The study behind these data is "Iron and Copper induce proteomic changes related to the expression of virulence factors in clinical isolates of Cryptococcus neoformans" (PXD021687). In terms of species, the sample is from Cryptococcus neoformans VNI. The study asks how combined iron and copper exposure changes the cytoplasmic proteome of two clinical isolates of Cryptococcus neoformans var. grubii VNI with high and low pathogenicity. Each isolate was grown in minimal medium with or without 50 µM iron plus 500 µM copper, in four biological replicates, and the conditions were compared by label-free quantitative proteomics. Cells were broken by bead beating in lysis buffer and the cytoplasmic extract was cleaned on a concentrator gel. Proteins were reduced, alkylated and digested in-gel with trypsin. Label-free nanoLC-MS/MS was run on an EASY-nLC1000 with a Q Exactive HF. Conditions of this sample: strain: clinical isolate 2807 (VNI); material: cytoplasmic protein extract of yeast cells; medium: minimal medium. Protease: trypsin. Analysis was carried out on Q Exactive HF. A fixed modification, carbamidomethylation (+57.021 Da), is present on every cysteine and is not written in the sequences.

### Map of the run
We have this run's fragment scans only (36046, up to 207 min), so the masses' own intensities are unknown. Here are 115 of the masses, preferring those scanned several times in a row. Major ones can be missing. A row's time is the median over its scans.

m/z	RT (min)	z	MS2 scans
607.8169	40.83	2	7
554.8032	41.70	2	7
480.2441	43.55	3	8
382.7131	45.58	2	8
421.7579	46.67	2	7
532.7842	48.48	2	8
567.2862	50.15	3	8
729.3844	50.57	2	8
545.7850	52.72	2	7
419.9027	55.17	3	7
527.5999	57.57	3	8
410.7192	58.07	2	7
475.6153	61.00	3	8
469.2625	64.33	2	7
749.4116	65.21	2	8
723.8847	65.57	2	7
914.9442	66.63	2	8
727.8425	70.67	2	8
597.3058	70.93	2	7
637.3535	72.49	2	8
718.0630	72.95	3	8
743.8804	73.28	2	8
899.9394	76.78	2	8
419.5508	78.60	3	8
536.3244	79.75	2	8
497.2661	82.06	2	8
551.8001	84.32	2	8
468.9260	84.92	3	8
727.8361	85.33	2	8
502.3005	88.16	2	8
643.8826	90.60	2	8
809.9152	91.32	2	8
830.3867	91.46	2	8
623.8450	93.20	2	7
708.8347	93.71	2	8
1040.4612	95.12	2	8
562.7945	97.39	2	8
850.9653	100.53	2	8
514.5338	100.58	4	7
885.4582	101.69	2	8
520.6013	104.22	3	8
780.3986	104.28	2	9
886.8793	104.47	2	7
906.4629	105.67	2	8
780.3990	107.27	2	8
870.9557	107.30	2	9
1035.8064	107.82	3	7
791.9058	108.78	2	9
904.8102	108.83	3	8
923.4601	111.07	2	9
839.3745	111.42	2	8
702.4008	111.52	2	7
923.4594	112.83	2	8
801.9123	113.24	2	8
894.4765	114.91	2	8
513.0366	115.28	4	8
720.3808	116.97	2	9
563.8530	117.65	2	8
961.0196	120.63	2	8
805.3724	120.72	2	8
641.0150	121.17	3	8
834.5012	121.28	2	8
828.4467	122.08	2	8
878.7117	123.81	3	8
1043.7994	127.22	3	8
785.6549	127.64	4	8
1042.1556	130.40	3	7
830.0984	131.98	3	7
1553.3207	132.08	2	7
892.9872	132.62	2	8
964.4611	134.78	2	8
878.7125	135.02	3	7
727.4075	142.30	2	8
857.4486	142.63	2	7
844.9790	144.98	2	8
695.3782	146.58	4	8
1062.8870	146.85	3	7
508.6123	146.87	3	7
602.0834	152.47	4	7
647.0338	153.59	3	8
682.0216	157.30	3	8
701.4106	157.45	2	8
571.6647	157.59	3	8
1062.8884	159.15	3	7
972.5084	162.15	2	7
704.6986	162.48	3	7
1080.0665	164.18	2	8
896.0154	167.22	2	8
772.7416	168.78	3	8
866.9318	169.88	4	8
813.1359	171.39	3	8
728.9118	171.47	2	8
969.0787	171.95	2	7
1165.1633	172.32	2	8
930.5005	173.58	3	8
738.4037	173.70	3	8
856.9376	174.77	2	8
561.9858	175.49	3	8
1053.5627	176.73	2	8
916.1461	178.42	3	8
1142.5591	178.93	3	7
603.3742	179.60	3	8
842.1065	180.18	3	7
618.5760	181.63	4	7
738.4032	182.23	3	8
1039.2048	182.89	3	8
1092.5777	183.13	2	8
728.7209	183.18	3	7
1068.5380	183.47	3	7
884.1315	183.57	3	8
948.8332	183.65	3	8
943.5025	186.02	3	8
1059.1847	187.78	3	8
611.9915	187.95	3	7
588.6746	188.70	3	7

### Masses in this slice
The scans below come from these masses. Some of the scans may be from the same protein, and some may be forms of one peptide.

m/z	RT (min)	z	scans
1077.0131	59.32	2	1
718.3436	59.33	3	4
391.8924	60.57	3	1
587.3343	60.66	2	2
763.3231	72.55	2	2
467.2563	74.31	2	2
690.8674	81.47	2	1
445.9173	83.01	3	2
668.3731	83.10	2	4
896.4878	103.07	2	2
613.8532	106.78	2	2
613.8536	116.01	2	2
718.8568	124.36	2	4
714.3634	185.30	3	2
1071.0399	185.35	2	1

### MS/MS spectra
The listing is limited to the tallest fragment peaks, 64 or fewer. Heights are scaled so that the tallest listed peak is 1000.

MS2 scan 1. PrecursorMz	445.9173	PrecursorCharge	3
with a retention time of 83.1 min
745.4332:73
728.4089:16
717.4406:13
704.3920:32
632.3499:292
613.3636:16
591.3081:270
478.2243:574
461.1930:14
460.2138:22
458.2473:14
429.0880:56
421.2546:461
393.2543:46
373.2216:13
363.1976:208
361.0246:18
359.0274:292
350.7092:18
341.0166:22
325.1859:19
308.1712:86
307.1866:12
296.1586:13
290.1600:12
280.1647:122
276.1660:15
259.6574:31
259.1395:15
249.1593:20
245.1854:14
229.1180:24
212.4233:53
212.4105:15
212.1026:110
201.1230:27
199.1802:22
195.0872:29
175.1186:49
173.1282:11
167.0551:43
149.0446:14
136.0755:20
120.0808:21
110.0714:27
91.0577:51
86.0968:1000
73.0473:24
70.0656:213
Peptide: HGLIPNLLDSTR
P(correct): 99%
From: Glycogen debranching enzyme (CNAG_04879, J9VS96)
Annotated peaks: P immonium (70.0656), L/I immonium (86.0968), H immonium (110.0714), y1 (175.1186), b2 (195.0872), LD-CO internal (201.1230), PN internal (212.1026), LD internal (229.1180), y2-NH3 (259.1395), b5 2+ (259.6574), y2 (276.1660), b3-H2O (290.1600), y5 2+ (296.1586), b3 (308.1712), IPN internal (325.1859), y3 (363.1976), b7 2+ (373.2216), b4 (421.2546), y8 2+ (458.2473), y4-H2O (460.2138), y4-NH3 (461.1930), y4 (478.2243), y5 (591.3081), b6 (632.3499), y6 (704.3920), a7 (717.4406), b7-NH3 (728.4089), b7 (745.4332)

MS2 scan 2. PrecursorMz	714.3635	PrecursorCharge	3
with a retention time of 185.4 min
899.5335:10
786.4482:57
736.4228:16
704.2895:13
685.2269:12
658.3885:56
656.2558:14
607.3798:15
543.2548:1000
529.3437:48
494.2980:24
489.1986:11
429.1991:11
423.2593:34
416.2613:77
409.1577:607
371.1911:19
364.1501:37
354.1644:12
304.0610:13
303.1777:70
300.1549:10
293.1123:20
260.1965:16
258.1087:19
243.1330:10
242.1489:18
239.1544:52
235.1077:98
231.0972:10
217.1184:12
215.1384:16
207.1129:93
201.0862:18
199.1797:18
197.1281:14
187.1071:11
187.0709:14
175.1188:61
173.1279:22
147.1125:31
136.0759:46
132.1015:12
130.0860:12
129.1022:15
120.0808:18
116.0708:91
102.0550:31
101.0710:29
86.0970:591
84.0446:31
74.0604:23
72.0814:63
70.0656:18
Peptide: AYEYESSVAELIQEILQR
P(correct): 99%
From: Glycogen debranching enzyme (CNAG_04879, J9VS96)
Annotated peaks: V immonium (72.0814), E-H2O immonium (84.0446), L/I immonium (86.0970), Q immonium (101.0710), E immonium (102.0550), Y immonium (136.0759), y1 (175.1188), a2 (207.1129), b2 (235.1077), VAE internal (300.1549), y2 (303.1777), b3 (364.1501), IQE internal (371.1911), y3 (416.2613), y4 (529.3437), b5 (656.2558), y5 (658.3885), y6 (786.4482), y7 (899.5335)

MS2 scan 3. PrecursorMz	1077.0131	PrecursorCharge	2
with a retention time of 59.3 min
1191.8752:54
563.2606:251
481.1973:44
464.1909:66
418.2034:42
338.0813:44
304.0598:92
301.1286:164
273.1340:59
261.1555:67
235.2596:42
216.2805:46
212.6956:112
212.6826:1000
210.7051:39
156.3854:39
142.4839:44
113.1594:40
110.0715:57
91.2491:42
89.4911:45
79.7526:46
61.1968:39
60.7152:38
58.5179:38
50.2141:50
Peptide: HYYVPSDPAEDDKYVINK
P(correct): 60%
Close rivals: none of these 40%
From: Glycogen debranching enzyme (CNAG_04879, J9VS96), if the peptide is right
Annotated peaks: H immonium (110.0715), y2 (261.1555), a2 (273.1340), b2 (301.1286), b3 (464.1909), b4 (563.2606)

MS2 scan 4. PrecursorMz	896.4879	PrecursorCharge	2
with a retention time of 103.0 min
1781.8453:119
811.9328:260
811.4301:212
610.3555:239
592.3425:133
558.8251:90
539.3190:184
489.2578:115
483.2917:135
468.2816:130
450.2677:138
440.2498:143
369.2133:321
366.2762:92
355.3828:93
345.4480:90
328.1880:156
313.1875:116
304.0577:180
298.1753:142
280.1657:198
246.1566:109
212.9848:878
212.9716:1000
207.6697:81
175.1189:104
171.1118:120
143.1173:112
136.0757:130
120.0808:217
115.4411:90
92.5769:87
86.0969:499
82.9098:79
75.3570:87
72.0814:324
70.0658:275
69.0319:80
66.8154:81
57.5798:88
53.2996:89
Peptide: AVPSLAAGLPHFAAGWAR
P(correct): 90%
From: Glycogen debranching enzyme (CNAG_04879, J9VS96)
Annotated peaks: P immonium (70.0658), V immonium (72.0814), L/I immonium (86.0969), F immonium (120.0808), a2 (143.1173), b2 (171.1118), y1 (175.1189), y2 (246.1566), PSL-H2O internal (280.1657), PSL internal (298.1753), LAAG internal (313.1875), PSLA internal (369.2133), PSLAA internal (440.2498), b5-H2O (450.2677), b5 (468.2816), y4 (489.2578), b6 (539.3190), b7-H2O (592.3425), b7 (610.3555), y16 2+ (811.4301), y16 2+ isotope (811.9328)

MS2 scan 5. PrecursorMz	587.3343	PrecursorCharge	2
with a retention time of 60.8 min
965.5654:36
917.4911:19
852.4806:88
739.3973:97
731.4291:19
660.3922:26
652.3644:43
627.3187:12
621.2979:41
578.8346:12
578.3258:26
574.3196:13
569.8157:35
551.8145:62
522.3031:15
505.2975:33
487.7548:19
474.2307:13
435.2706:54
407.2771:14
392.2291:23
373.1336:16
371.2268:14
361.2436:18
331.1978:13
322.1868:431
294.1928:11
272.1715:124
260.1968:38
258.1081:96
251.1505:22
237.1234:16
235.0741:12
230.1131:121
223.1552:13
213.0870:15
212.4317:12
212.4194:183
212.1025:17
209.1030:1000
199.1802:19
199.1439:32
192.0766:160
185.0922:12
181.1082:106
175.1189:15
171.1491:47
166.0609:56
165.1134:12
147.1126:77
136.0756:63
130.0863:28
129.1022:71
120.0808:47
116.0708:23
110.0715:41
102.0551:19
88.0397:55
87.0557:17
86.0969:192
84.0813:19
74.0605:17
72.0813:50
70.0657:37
Peptide: AHILSFGSTLK
P(correct): 99%
From: Glycogen debranching enzyme (CNAG_04879, J9VS96)
Annotated peaks: T immonium (74.0605), K-NH3 immonium (84.0813), L/I immonium (86.0969), H immonium (110.0715), F immonium (120.0808), y1-H2O (129.1022), y1-NH3 (130.0863), y1 (147.1126), a2 (181.1082), b2 (209.1030), HI-CO internal (223.1552), HI internal (251.1505), y2 (260.1968), a3 (294.1928), b3 (322.1868), y3 (361.2436), a4 (407.2771), b4 (435.2706), y5 (505.2975), b5 (522.3031), y10 2+ (551.8145), precursor-H2O 2+ (578.3258), y6 (652.3644), y7 (739.3973), y8 (852.4806), y9 (965.5654)

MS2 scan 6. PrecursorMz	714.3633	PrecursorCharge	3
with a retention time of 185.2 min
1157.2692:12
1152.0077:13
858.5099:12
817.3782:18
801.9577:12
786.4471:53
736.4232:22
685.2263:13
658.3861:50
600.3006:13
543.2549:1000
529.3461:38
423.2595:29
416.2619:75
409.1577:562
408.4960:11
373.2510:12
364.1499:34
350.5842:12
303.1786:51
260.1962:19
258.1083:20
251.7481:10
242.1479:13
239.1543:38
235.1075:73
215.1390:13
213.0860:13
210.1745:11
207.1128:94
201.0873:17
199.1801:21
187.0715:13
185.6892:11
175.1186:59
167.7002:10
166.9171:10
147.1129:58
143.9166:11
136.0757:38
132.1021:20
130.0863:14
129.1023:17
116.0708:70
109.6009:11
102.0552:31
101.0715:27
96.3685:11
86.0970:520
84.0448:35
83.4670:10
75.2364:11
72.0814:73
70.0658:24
The same precursor as scan 2 and at about the same time. The peaks in common include that scan's b2, b3, y1, y2, y3, y4, y5 and y6.
Peptide: AYEYESSVAELIQEILQR
P(correct): 90%
From: Glycogen debranching enzyme (CNAG_04879, J9VS96)
Annotated peaks: V immonium (72.0814), E-H2O immonium (84.0448), L/I immonium (86.0970), Q immonium (101.0715), E immonium (102.0552), Y immonium (136.0757), y1 (175.1186), a2 (207.1128), b2 (235.1075), y2 (303.1786), b3 (364.1499), y3 (416.2619), y4 (529.3461), y5 (658.3861), y6 (786.4471)

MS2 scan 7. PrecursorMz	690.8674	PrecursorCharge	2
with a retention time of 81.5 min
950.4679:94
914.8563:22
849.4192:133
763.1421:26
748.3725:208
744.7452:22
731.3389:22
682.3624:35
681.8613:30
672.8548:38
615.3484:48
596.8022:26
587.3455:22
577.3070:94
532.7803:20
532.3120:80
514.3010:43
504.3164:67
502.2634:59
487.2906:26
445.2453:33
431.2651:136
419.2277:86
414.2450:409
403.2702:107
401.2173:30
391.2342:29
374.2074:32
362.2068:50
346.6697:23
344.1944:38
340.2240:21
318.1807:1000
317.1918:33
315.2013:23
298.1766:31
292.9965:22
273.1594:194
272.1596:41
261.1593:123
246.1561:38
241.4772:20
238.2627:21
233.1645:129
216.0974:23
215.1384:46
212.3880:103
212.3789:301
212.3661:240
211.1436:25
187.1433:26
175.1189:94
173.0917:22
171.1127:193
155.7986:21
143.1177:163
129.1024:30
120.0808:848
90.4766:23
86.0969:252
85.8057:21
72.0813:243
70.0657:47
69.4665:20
Peptide: GLFLTTGNYPAAR
P(correct): 99%
From: Glycogen debranching enzyme (CNAG_04879, J9VS96)
Annotated peaks: P immonium (70.0657), L/I immonium (86.0969), F immonium (120.0808), a2 (143.1177), b2 (171.1127), y1 (175.1189), LT-CO internal (187.1433), LT internal (215.1384), LF-CO internal (233.1645), y2 (246.1561), LF internal (261.1593), y3 (317.1918), b3 (318.1807), FLT-H2O internal (344.1944), FLT internal (362.2068), a4 (403.2702), y4 (414.2450), b4 (431.2651), a5 (504.3164), b5-H2O (514.3010), b5 (532.3120), y5 (577.3070), y11-H2O 2+ (596.8022), b6-H2O (615.3484), precursor-H2O 2+ (681.8613), precursor-H2O 2+ isotope (682.3624), y7-NH3 (731.3389), y7 (748.3725), y8 (849.4192), y9 (950.4679)

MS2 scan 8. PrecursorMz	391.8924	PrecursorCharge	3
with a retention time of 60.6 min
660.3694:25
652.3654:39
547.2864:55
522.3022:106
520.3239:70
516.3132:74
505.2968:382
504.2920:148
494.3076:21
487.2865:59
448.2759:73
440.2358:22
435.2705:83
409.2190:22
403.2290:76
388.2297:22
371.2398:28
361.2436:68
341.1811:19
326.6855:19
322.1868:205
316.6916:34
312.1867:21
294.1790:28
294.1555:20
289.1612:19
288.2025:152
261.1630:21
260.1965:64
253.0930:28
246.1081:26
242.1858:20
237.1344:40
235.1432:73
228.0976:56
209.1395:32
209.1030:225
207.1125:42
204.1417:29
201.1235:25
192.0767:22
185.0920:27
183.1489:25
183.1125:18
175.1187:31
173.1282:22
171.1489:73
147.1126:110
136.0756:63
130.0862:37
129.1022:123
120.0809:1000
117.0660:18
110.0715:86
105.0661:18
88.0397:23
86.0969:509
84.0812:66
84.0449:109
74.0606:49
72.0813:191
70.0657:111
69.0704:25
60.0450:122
Same neutral mass as scan 5, at another charge and at about the same time. Recurring here: scan 5's b3, b4, b5, y1, y2, y3, y5 and y6.
Peptide: AHILSFGSTLK
P(correct): 99%
From: Glycogen debranching enzyme (CNAG_04879, J9VS96)
Annotated peaks: S immonium (60.0450), y1 2+ (74.0606), K-NH3 immonium (84.0812), L/I immonium (86.0969), H immonium (110.0715), F immonium (120.0809), y1-H2O (129.1022), y1-NH3 (130.0862), y1 (147.1126), LS-CO internal (173.1282), LS-H2O internal (183.1125), LS internal (201.1235), b2 (209.1030), GST-H2O internal (228.0976), y2-H2O (242.1858), GST internal (246.1081), y2 (260.1965), b3 (322.1868), y6 2+ (326.6855), y3 (361.2436), b4 (435.2705), y4 (448.2759), y5-H2O (487.2865), a5 (494.3076), b5-H2O (504.2920), y5 (505.2968), b5 (522.3022), y6 (652.3654)

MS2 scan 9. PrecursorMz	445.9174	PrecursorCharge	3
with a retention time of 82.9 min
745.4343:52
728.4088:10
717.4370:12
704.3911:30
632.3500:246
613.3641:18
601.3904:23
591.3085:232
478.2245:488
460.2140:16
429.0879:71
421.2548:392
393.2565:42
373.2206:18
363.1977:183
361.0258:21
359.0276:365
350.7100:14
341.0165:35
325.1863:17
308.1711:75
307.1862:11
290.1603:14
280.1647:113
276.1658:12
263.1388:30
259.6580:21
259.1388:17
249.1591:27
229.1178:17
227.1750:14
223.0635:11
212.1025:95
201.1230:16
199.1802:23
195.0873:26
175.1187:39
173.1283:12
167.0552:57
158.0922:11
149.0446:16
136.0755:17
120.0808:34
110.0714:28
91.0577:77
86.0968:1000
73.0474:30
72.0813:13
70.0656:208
Same precursor as scan 1 and at about the same time. Recurring here: that scan's b7, b7 2+, y1, y2, y3, y4, y5 and y6.
Peptide: HGLIPNLLDSTR
P(correct): 99%
From: Glycogen debranching enzyme (CNAG_04879, J9VS96)
Annotated peaks: P immonium (70.0656), L/I immonium (86.0968), H immonium (110.0714), y1-NH3 (158.0922), y1 (175.1187), b2 (195.0873), LI-CO internal (199.1802), LD-CO internal (201.1230), PN internal (212.1025), LI internal (227.1750), LD internal (229.1178), y2-NH3 (259.1388), b5 2+ (259.6580), y2 (276.1658), b3-H2O (290.1603), b3 (308.1711), IPN internal (325.1863), y3 (363.1977), b7 2+ (373.2206), b4 (421.2548), y4-H2O (460.2140), y4 (478.2245), y5 (591.3085), b6 (632.3500), y6 (704.3911), a7 (717.4370), b7-NH3 (728.4088), b7 (745.4343)

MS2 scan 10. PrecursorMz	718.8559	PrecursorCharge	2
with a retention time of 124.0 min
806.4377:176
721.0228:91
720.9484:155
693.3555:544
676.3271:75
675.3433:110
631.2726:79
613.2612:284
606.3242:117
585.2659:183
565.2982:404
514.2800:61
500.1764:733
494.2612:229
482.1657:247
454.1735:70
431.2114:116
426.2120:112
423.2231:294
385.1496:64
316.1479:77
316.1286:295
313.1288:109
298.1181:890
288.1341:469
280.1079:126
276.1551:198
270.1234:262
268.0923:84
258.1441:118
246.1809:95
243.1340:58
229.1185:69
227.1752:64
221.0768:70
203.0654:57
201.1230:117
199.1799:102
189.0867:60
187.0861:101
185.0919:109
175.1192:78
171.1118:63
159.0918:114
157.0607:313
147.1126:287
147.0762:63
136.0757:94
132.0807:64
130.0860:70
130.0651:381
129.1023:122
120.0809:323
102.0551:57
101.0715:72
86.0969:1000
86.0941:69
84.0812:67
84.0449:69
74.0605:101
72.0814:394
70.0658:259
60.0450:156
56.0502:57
Peptide: EWSDLIQAAFEK
P(correct): 99%
From: Glycogen debranching enzyme (CNAG_04879, J9VS96)
Annotated peaks: S immonium (60.0450), E-H2O immonium (84.0449), K-NH3 immonium (84.0812), L/I immonium (86.0969), Q immonium (101.0715), a1 (102.0551), F immonium (120.0809), y1-H2O (129.1023), y1-NH3 (130.0860), y1 (147.1126), W immonium (159.0918), LI-CO internal (199.1799), DL-CO internal (201.1230), SD internal (203.0654), LI internal (227.1752), DL internal (229.1185), y2-H2O (258.1441), y2 (276.1551), a2 (288.1341), b2-H2O (298.1181), b2 (316.1286), SDL internal (316.1479), b3-H2O (385.1496), y3 (423.2231), y4 (494.2612), b4-H2O (500.1764), y5 (565.2982), b5-H2O (613.2612), b5 (631.2726), y6-H2O (675.3433), y6-NH3 (676.3271), y6 (693.3555), y7 (806.4377)

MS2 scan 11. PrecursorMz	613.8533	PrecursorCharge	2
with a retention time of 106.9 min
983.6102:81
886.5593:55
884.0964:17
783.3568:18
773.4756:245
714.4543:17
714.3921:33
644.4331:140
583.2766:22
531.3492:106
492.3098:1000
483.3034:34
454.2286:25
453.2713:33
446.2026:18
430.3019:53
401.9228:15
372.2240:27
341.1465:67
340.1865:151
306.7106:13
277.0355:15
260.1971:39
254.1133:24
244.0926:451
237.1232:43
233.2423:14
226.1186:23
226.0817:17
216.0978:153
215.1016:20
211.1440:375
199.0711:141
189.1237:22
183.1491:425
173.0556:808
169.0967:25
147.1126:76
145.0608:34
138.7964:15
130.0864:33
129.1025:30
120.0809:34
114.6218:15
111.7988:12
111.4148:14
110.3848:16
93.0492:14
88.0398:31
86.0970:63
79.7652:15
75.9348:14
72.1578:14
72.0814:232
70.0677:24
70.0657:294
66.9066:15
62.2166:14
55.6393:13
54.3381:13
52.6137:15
Peptide: DGAPIEITGLLK
P(correct): 99%
From: Glycogen debranching enzyme (CNAG_04879, J9VS96)
Annotated peaks: P immonium (70.0657), L/I immonium (86.0970), a1 (88.0398), y1-H2O (129.1025), y1-NH3 (130.0864), a2 (145.0608), y1 (147.1126), AP internal (169.0967), b2 (173.0556), PI-CO internal (183.1491), PI internal (211.1440), a3 (216.0978), b3-H2O (226.0817), GAP internal (226.1186), b3 (244.0926), y2 (260.1971), PIE internal (340.1865), b4 (341.1465), y4 (430.3019), PIEI internal (453.2713), b5 (454.2286), y9-H2O 2+ (483.3034), y9 2+ (492.3098), y5 (531.3492), b6 (583.2766), y6 (644.4331), y7 (773.4756), y8 (886.5593), y9 (983.6102)

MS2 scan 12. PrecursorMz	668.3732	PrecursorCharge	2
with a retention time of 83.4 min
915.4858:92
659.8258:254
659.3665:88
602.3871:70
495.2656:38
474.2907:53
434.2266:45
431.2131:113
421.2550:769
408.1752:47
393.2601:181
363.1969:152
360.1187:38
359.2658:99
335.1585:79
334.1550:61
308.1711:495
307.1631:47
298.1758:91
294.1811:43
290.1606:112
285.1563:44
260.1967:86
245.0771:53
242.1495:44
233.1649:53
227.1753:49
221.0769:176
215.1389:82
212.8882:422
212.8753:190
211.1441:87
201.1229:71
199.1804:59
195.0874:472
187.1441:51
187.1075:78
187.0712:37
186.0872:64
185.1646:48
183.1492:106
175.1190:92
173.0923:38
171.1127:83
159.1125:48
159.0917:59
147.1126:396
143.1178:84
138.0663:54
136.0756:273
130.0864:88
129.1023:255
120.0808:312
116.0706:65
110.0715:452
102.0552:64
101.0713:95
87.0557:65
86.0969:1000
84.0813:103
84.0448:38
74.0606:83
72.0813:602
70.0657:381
The same neutral mass as scan 9, at another charge and at about the same time. Recurring here: scan 9's b2, b3, b4, y1 and y3.
Peptide: HGLIPNLLDSTR
P(correct): 90%
From: Glycogen debranching enzyme (CNAG_04879, J9VS96)
Annotated peaks: P immonium (70.0657), T immonium (74.0606), L/I immonium (86.0969), N immonium (87.0557), H immonium (110.0715), GL-CO internal (143.1178), GL internal (171.1127), y1 (175.1190), IP-CO internal (183.1492), b2 (195.0874), LI-CO internal (199.1804), IP internal (211.1441), LI internal (227.1753), b3-H2O (290.1606), b3 (308.1711), y3 (363.1969), a4 (393.2601), b4 (421.2550), precursor-H2O 2+ (659.3665), y8 (915.4858)

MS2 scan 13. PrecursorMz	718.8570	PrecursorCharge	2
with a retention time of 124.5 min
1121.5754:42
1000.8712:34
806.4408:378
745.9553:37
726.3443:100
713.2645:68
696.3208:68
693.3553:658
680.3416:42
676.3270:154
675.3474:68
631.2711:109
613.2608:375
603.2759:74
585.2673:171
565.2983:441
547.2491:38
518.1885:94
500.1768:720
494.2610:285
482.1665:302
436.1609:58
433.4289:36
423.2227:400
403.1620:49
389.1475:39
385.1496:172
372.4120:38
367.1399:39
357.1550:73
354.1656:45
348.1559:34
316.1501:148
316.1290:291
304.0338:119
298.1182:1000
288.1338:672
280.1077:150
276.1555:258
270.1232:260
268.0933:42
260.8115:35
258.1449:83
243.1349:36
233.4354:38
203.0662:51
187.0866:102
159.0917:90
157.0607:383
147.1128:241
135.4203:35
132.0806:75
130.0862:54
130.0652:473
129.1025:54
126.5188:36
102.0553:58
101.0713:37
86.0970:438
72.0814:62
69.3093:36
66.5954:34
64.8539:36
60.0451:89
Same precursor as scan 10 and at about the same time. Recurring here: scan 10's b5, y1, y2, y3, y4, y5, y6 and y7.
Peptide: EWSDLIQAAFEK
P(correct): 99%
From: Glycogen debranching enzyme (CNAG_04879, J9VS96)
Annotated peaks: S immonium (60.0451), L/I immonium (86.0970), Q immonium (101.0713), a1 (102.0553), y1-H2O (129.1025), y1-NH3 (130.0862), y1 (147.1128), W immonium (159.0917), SD internal (203.0662), y2-H2O (258.1449), y2 (276.1555), a2 (288.1338), b2-H2O (298.1182), b2 (316.1290), SDL internal (316.1501), AFE internal (348.1559), b3-H2O (385.1496), WSD internal (389.1475), b3 (403.1620), y3 (423.2227), y4 (494.2610), b4-H2O (500.1768), b4 (518.1885), y5 (565.2983), a5 (603.2759), b5-H2O (613.2608), b5 (631.2711), y6-H2O (675.3474), y6-NH3 (676.3270), y6 (693.3553), b6-H2O (726.3443), y7 (806.4408), y10 (1121.5754)

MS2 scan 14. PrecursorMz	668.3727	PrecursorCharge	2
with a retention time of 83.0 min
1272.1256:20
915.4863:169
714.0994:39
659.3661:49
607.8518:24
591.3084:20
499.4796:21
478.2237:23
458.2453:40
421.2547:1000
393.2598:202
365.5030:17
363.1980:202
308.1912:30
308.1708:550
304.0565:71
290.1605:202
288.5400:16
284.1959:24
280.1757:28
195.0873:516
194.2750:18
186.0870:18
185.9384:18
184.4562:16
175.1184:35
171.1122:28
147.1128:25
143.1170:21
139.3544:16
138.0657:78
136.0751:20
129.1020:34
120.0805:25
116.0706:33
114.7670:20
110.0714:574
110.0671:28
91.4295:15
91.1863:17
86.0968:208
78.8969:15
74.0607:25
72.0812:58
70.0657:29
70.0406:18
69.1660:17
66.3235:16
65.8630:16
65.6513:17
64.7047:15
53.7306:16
The same neutral mass as scan 9, at another charge and at about the same time. The peaks in common include that scan's b2, b3, b4, y1, y3, y4 and y5.
Peptide: HGLIPNLLDSTR
P(correct): 99%
From: Glycogen debranching enzyme (CNAG_04879, J9VS96)
Annotated peaks: P immonium (70.0657), T immonium (74.0607), L/I immonium (86.0968), H immonium (110.0714), GL-CO internal (143.1170), GL internal (171.1122), y1 (175.1184), b2 (195.0873), a3 (280.1757), GLI internal (284.1959), b3-H2O (290.1605), b3 (308.1708), y3 (363.1980), a4 (393.2598), b4 (421.2547), y8 2+ (458.2453), y4 (478.2237), y5 (591.3084), precursor-H2O 2+ (659.3661), y8 (915.4863)

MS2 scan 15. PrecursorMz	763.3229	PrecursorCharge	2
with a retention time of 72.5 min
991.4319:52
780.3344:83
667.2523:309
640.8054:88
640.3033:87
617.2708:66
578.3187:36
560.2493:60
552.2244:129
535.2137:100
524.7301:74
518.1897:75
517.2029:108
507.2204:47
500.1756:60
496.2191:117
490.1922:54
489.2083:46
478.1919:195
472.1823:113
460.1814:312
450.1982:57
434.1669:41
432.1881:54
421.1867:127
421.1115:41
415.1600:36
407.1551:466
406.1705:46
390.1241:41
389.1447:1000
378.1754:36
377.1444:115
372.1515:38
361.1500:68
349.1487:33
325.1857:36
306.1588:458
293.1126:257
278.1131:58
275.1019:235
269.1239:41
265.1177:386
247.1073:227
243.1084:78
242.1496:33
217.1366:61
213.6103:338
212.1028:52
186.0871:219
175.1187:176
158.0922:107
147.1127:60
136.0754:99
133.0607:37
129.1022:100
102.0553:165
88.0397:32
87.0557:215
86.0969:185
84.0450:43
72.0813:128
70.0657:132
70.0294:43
Peptide: EYNAGPNLDMDMR
P(correct): 99%
From: Glycogen debranching enzyme (CNAG_04879, J9VS96)
Annotated peaks: P immonium (70.0657), E-H2O immonium (84.0450), L/I immonium (86.0969), N immonium (87.0557), D immonium (88.0397), a1 (102.0553), Y immonium (136.0754), y1-NH3 (158.0922), y1 (175.1187), NA internal (186.0871), PN internal (212.1028), NAG internal (243.1084), a2 (265.1177), GPN internal (269.1239), b2-H2O (275.1019), YN internal (278.1131), b2 (293.1126), y2 (306.1588), PNL internal (325.1857), YNA internal (349.1487), b3-H2O (389.1447), YNAG internal (406.1705), b3 (407.1551), y3 (421.1867), a4 (450.1982), b4-H2O (460.1814), b4 (478.1919), y8 2+ (496.2191), a5 (507.2204), b5-H2O (517.2029), b5-NH3 (518.1897), y9 2+ (524.7301), b5 (535.2137), y4 (552.2244), y10 2+ (560.2493), y11 2+ (617.2708), y5 (667.2523), y6 (780.3344), y8 (991.4319)

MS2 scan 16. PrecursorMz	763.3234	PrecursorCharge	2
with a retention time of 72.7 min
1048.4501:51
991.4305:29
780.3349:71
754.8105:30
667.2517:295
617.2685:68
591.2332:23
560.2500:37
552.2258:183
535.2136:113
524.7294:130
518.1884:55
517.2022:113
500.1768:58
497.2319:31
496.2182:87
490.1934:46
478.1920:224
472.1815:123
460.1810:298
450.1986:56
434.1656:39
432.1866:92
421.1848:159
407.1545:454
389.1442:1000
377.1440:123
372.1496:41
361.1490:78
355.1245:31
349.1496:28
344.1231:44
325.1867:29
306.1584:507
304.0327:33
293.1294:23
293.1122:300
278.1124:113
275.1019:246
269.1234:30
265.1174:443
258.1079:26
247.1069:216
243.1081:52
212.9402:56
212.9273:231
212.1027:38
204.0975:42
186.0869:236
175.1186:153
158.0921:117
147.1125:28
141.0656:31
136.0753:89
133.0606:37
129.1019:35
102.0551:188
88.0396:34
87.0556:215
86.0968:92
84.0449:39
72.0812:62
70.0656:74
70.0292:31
The same precursor as scan 15 and at about the same time. Shared peaks include that scan's y4, y5, y6, y8, y8 2+, y9 2+, y10 2+ and y11 2+.
Peptide: EYNAGPNLDMDMR
P(correct): 99%
From: Glycogen debranching enzyme (CNAG_04879, J9VS96)
Annotated peaks: P immonium (70.0656), E-H2O immonium (84.0449), L/I immonium (86.0968), N immonium (87.0556), D immonium (88.0396), a1 (102.0551), Y immonium (136.0753), y1-NH3 (158.0921), y1 (175.1186), NA internal (186.0869), PN internal (212.1027), NAG internal (243.1081), a2 (265.1174), GPN internal (269.1234), b2-H2O (275.1019), YN internal (278.1124), b2 (293.1122), y2 (306.1584), PNL internal (325.1867), YNA internal (349.1496), b3-H2O (389.1442), b3 (407.1545), y3 (421.1848), a4 (450.1986), b4-H2O (460.1810), b4 (478.1920), y8 2+ (496.2182), b5-H2O (517.2022), b5-NH3 (518.1884), y9 2+ (524.7294), b5 (535.2136), y4 (552.2258), y10 2+ (560.2500), y11 2+ (617.2685), y5 (667.2517), precursor-NH3 2+ (754.8105), y6 (780.3349), y8 (991.4305), y9 (1048.4501)

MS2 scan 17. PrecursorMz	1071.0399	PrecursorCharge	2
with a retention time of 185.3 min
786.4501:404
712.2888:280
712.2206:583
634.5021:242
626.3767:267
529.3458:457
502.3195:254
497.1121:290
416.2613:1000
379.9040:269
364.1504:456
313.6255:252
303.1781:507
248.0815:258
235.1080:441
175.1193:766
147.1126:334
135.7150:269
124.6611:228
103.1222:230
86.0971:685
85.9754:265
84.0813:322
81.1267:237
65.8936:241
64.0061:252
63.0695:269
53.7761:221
The same neutral mass as scan 6, in a different charge state and at about the same time. Shared peaks include that scan's b2, b3, y1, y2, y3, y4 and y6.
Peptide: AYEYESSVAELIQEILQR
P(correct): 90%
From: Glycogen debranching enzyme (CNAG_04879, J9VS96)
Annotated peaks: L/I immonium (86.0971), y1 (175.1193), b2 (235.1080), y2 (303.1781), b3 (364.1504), y3 (416.2613), y4 (529.3458), y6 (786.4501)

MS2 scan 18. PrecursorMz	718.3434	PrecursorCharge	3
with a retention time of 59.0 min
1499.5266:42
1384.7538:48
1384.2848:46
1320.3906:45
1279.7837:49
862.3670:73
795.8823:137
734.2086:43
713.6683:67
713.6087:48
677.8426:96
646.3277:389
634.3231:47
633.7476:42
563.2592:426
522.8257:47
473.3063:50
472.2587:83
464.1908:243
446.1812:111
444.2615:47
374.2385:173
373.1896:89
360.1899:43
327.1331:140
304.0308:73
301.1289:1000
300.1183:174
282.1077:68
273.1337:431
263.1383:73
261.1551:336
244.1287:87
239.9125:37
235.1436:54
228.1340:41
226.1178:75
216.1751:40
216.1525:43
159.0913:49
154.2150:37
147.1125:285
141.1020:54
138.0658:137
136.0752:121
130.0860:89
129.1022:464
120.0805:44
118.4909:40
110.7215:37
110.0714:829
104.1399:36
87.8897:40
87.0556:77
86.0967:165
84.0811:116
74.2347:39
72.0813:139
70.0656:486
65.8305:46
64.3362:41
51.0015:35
Peptide: HYYVPSDPAEDDKYVINK
P(correct): 90%
From: Glycogen debranching enzyme (CNAG_04879, J9VS96)
Annotated peaks: P immonium (70.0656), V immonium (72.0813), K-NH3 immonium (84.0811), L/I immonium (86.0967), N immonium (87.0556), H immonium (110.0714), y1-H2O (129.1022), y1-NH3 (130.0860), Y immonium (136.0752), y1 (147.1125), IN internal (228.1340), YV-CO internal (235.1436), y2-NH3 (244.1287), y2 (261.1551), YV internal (263.1383), a2 (273.1337), PSD-H2O internal (282.1077), PSD internal (300.1183), b2 (301.1289), YY internal (327.1331), YVP internal (360.1899), y3 (374.2385), b3-H2O (446.1812), b3 (464.1908), y4 (473.3063), b4 (563.2592), y11 2+ (646.3277), y14 2+ (795.8823), b7 (862.3670)

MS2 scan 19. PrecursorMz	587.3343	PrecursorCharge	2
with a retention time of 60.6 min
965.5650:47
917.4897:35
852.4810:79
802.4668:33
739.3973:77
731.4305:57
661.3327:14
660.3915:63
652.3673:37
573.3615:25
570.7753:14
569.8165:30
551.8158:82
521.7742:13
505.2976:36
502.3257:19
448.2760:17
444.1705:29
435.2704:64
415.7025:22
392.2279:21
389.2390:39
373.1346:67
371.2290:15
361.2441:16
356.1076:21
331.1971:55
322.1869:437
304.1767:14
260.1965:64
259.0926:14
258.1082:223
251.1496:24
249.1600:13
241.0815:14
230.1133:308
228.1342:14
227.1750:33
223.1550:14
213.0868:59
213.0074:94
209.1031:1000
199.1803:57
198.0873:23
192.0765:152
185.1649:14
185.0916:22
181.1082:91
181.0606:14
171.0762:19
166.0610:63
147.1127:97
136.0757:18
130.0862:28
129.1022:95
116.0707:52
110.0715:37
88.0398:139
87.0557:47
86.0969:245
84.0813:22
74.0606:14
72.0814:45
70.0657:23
The same precursor as scan 5 and at about the same time. Shared peaks include that scan's y2, y3, y5, y6, y7, y8, y9 and y10 2+.
Peptide: AHILSFGSTLK
P(correct): 99%
From: Glycogen debranching enzyme (CNAG_04879, J9VS96)
Annotated peaks: T immonium (74.0606), K-NH3 immonium (84.0813), L/I immonium (86.0969), H immonium (110.0715), y1-H2O (129.1022), y1-NH3 (130.0862), y1 (147.1127), a2 (181.1082), IL-CO internal (199.1803), b2 (209.1031), HI-CO internal (223.1550), IL internal (227.1750), HI internal (251.1496), y2 (260.1965), b3-H2O (304.1767), b3 (322.1869), y3 (361.2441), b4 (435.2704), y4 (448.2760), y5 (505.2976), y10 2+ (551.8158), y6 (652.3673), y7 (739.3973), y8 (852.4810), y9 (965.5650)

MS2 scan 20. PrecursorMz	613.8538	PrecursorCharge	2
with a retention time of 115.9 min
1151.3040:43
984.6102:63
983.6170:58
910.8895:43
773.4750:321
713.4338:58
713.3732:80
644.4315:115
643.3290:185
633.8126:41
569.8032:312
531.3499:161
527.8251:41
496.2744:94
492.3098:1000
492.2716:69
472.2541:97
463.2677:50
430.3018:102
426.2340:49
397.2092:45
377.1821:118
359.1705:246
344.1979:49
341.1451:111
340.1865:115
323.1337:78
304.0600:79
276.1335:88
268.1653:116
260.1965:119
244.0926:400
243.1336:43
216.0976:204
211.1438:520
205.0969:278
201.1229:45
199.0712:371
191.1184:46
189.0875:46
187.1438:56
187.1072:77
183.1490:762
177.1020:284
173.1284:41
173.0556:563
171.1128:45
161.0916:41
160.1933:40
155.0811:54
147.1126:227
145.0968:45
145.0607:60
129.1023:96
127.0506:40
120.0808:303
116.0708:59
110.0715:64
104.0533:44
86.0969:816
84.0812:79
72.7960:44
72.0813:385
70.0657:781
Same precursor as scan 11, but 9 min later. Recurring here: scan 11's y1, y2, y4, y5, y6, y7, y9 and y9 2+.
Peptide: DGAPIEITGLLK
P(correct): 99%
From: Glycogen debranching enzyme (CNAG_04879, J9VS96)
Annotated peaks: P immonium (70.0657), K-NH3 immonium (84.0812), L/I immonium (86.0969), y1-H2O (129.1023), a2 (145.0607), y1 (147.1126), GL internal (171.1128), b2 (173.0556), PI-CO internal (183.1490), PI internal (211.1438), a3 (216.0976), IE internal (243.1336), b3 (244.0926), y2 (260.1965), b4-H2O (323.1337), PIE internal (340.1865), b4 (341.1451), y4 (430.3018), y9 2+ (492.3098), y10 2+ (527.8251), y5 (531.3499), y6 (644.4315), y7 (773.4750), y9 (983.6170)

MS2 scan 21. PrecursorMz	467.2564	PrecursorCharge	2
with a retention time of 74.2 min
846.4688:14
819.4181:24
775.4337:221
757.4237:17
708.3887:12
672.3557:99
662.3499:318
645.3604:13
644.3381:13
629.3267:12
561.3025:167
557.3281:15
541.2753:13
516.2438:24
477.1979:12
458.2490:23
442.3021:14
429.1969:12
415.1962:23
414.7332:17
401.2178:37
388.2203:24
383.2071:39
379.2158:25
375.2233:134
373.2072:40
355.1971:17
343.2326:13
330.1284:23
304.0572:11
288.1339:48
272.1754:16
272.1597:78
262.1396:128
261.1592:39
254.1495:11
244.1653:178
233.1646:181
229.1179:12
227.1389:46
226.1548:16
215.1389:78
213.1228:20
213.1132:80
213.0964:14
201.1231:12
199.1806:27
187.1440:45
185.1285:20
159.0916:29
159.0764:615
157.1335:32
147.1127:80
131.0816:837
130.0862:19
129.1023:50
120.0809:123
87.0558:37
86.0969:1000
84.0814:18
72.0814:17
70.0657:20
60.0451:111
Peptide: SALTWLDK
P(correct): 99%
From: Glycogen debranching enzyme (CNAG_04879, J9VS96)
Annotated peaks: a1 (60.0451), K-NH3 immonium (84.0814), L/I immonium (86.0969), y1-H2O (129.1023), y1-NH3 (130.0862), a2 (131.0816), y1 (147.1127), AL-CO internal (157.1335), b2 (159.0764), W immonium (159.0916), AL internal (185.1285), LT-CO internal (187.1440), LD-CO internal (201.1231), LT internal (215.1389), LD internal (229.1179), a3 (244.1653), b3-H2O (254.1495), y2 (262.1396), b3 (272.1597), TW internal (288.1339), b4-H2O (355.1971), b4 (373.2072), y3 (375.2233), y6-H2O 2+ (379.2158), LTW-H2O internal (383.2071), y6 2+ (388.2203), LTW internal (401.2178), y7-H2O 2+ (414.7332), WLD internal (415.1962), precursor-H2O 2+ (458.2490), TWLD internal (516.2438), b5-H2O (541.2753), y4 (561.3025), y5-H2O (644.3381), y5 (662.3499), y6-H2O (757.4237), y6 (775.4337), y7 (846.4688)
Likely interfering peptide: LFDDVVPK, charge 2, m/z 466.76; its peaks: b2 (261.1592), y3 (343.2326), y4 (442.3021), y5 (557.3281), y6 (672.3557), y7 (819.4181)

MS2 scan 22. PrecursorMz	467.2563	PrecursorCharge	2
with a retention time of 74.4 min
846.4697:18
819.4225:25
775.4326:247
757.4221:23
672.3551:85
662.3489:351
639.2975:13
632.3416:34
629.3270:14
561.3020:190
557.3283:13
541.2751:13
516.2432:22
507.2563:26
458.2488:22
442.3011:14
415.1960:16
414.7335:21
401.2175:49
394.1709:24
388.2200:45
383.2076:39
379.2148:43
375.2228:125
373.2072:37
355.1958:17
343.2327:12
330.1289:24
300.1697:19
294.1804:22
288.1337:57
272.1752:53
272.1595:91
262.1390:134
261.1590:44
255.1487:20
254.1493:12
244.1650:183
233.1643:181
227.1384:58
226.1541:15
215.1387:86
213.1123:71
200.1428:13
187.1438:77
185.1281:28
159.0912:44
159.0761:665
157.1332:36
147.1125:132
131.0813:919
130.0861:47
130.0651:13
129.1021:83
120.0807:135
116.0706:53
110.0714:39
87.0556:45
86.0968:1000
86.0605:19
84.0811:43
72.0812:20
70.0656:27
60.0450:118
The same precursor as scan 21 and at about the same time. Shared peaks include scan 21's y1, y2, y3, y4, y5, y6, y6 2+ and y7.
Peptide: SALTWLDK
P(correct): 99%
From: Glycogen debranching enzyme (CNAG_04879, J9VS96)
Annotated peaks: a1 (60.0450), K-NH3 immonium (84.0811), L/I immonium (86.0968), y1-H2O (129.1021), y1-NH3 (130.0861), a2 (131.0813), y1 (147.1125), AL-CO internal (157.1332), b2 (159.0761), W immonium (159.0912), AL internal (185.1281), LT-CO internal (187.1438), LT internal (215.1387), a3 (244.1650), b3-H2O (254.1493), y2 (262.1390), b3 (272.1595), WL-CO internal (272.1752), TW internal (288.1337), WL internal (300.1697), b4-H2O (355.1958), b4 (373.2072), y3 (375.2228), y6-H2O 2+ (379.2148), LTW-H2O internal (383.2076), y6 2+ (388.2200), LTW internal (401.2175), y7-H2O 2+ (414.7335), WLD internal (415.1960), precursor-H2O 2+ (458.2488), TWLD internal (516.2432), b5-H2O (541.2751), y4 (561.3020), y5 (662.3489), y6-H2O (757.4221), y6 (775.4326), y7 (846.4697)
Likely interfering peptide: LFDDVVPK, charge 2, m/z 466.76; its peaks: b2 (261.1590), y3 (343.2327), y4 (442.3011), y5 (557.3283), y6 (672.3551), y7 (819.4225)

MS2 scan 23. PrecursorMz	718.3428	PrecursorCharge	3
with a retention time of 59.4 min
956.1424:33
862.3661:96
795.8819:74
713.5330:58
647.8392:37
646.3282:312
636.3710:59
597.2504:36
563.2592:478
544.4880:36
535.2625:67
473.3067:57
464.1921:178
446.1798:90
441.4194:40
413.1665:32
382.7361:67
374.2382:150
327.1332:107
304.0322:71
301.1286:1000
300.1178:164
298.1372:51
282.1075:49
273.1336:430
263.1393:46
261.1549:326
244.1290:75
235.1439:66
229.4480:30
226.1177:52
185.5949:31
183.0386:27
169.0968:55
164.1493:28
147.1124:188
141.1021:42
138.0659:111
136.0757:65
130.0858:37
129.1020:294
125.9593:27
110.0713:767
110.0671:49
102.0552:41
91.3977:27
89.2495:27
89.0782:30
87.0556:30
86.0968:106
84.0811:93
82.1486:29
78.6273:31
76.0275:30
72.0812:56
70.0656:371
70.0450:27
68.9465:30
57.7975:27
The same precursor as scan 18 and at about the same time. Shared peaks include scan 18's b4, b7, y1, y2, y3, y4, y11 2+ and y14 2+.
Peptide: HYYVPSDPAEDDKYVINK
P(correct): 99%
From: Glycogen debranching enzyme (CNAG_04879, J9VS96)
Annotated peaks: P immonium (70.0656), V immonium (72.0812), K-NH3 immonium (84.0811), L/I immonium (86.0968), N immonium (87.0556), E immonium (102.0552), H immonium (110.0713), y1-H2O (129.1020), y1-NH3 (130.0858), Y immonium (136.0757), PA-CO internal (141.1021), y1 (147.1124), PA internal (169.0968), YV-CO internal (235.1439), y2-NH3 (244.1290), y2 (261.1549), YV internal (263.1393), a2 (273.1336), PSD-H2O internal (282.1075), PAE internal (298.1372), PSD internal (300.1178), b2 (301.1286), YY internal (327.1332), y3 (374.2382), y6 2+ (382.7361), DPAE internal (413.1665), b3-H2O (446.1798), b3 (464.1921), y4 (473.3067), a4 (535.2625), b4 (563.2592), PSDPAE internal (597.2504), y5 (636.3710), y11 2+ (646.3282), y14 2+ (795.8819), b7 (862.3661)

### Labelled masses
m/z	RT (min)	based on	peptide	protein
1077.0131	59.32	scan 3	HYYVPSDPAEDDKYVINK (uncertain)	Glycogen debranching enzyme (J9VS96), if the peptide is right
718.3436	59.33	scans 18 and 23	HYYVPSDPAEDDKYVINK	Glycogen debranching enzyme (J9VS96)
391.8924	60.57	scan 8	AHILSFGSTLK	Glycogen debranching enzyme (J9VS96)
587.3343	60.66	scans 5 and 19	AHILSFGSTLK	Glycogen debranching enzyme (J9VS96)
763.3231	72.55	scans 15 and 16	EYNAGPNLDMDMR	Glycogen debranching enzyme (J9VS96)
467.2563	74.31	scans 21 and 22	SALTWLDK	Glycogen debranching enzyme (J9VS96)
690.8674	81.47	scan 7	GLFLTTGNYPAAR	Glycogen debranching enzyme (J9VS96)
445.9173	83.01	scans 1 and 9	HGLIPNLLDSTR	Glycogen debranching enzyme (J9VS96)
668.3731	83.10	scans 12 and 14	HGLIPNLLDSTR	Glycogen debranching enzyme (J9VS96)
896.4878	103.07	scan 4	AVPSLAAGLPHFAAGWAR	Glycogen debranching enzyme (J9VS96)
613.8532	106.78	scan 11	DGAPIEITGLLK	Glycogen debranching enzyme (J9VS96)
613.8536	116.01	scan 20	DGAPIEITGLLK	Glycogen debranching enzyme (J9VS96)
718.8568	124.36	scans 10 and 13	EWSDLIQAAFEK	Glycogen debranching enzyme (J9VS96)
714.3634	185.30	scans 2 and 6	AYEYESSVAELIQEILQR	Glycogen debranching enzyme (J9VS96)
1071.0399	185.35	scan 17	AYEYESSVAELIQEILQR	Glycogen debranching enzyme (J9VS96)

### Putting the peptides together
- Scans 1, 2, 4, 5, 6, 7, 8, 9, 10, 11, 12, 13, 14, 15, 16, 17, 18, 19, 20, 21, 22 and 23: 10 peptides of Glycogen debranching enzyme (CNAG_04879, J9VS96). These scans cover residues 1125-1142, 1154-1189, 1242-1259, 1268-1280, 1329-1348 and 1375-1404 of its 1593 residues. Scan 3 may belong here too.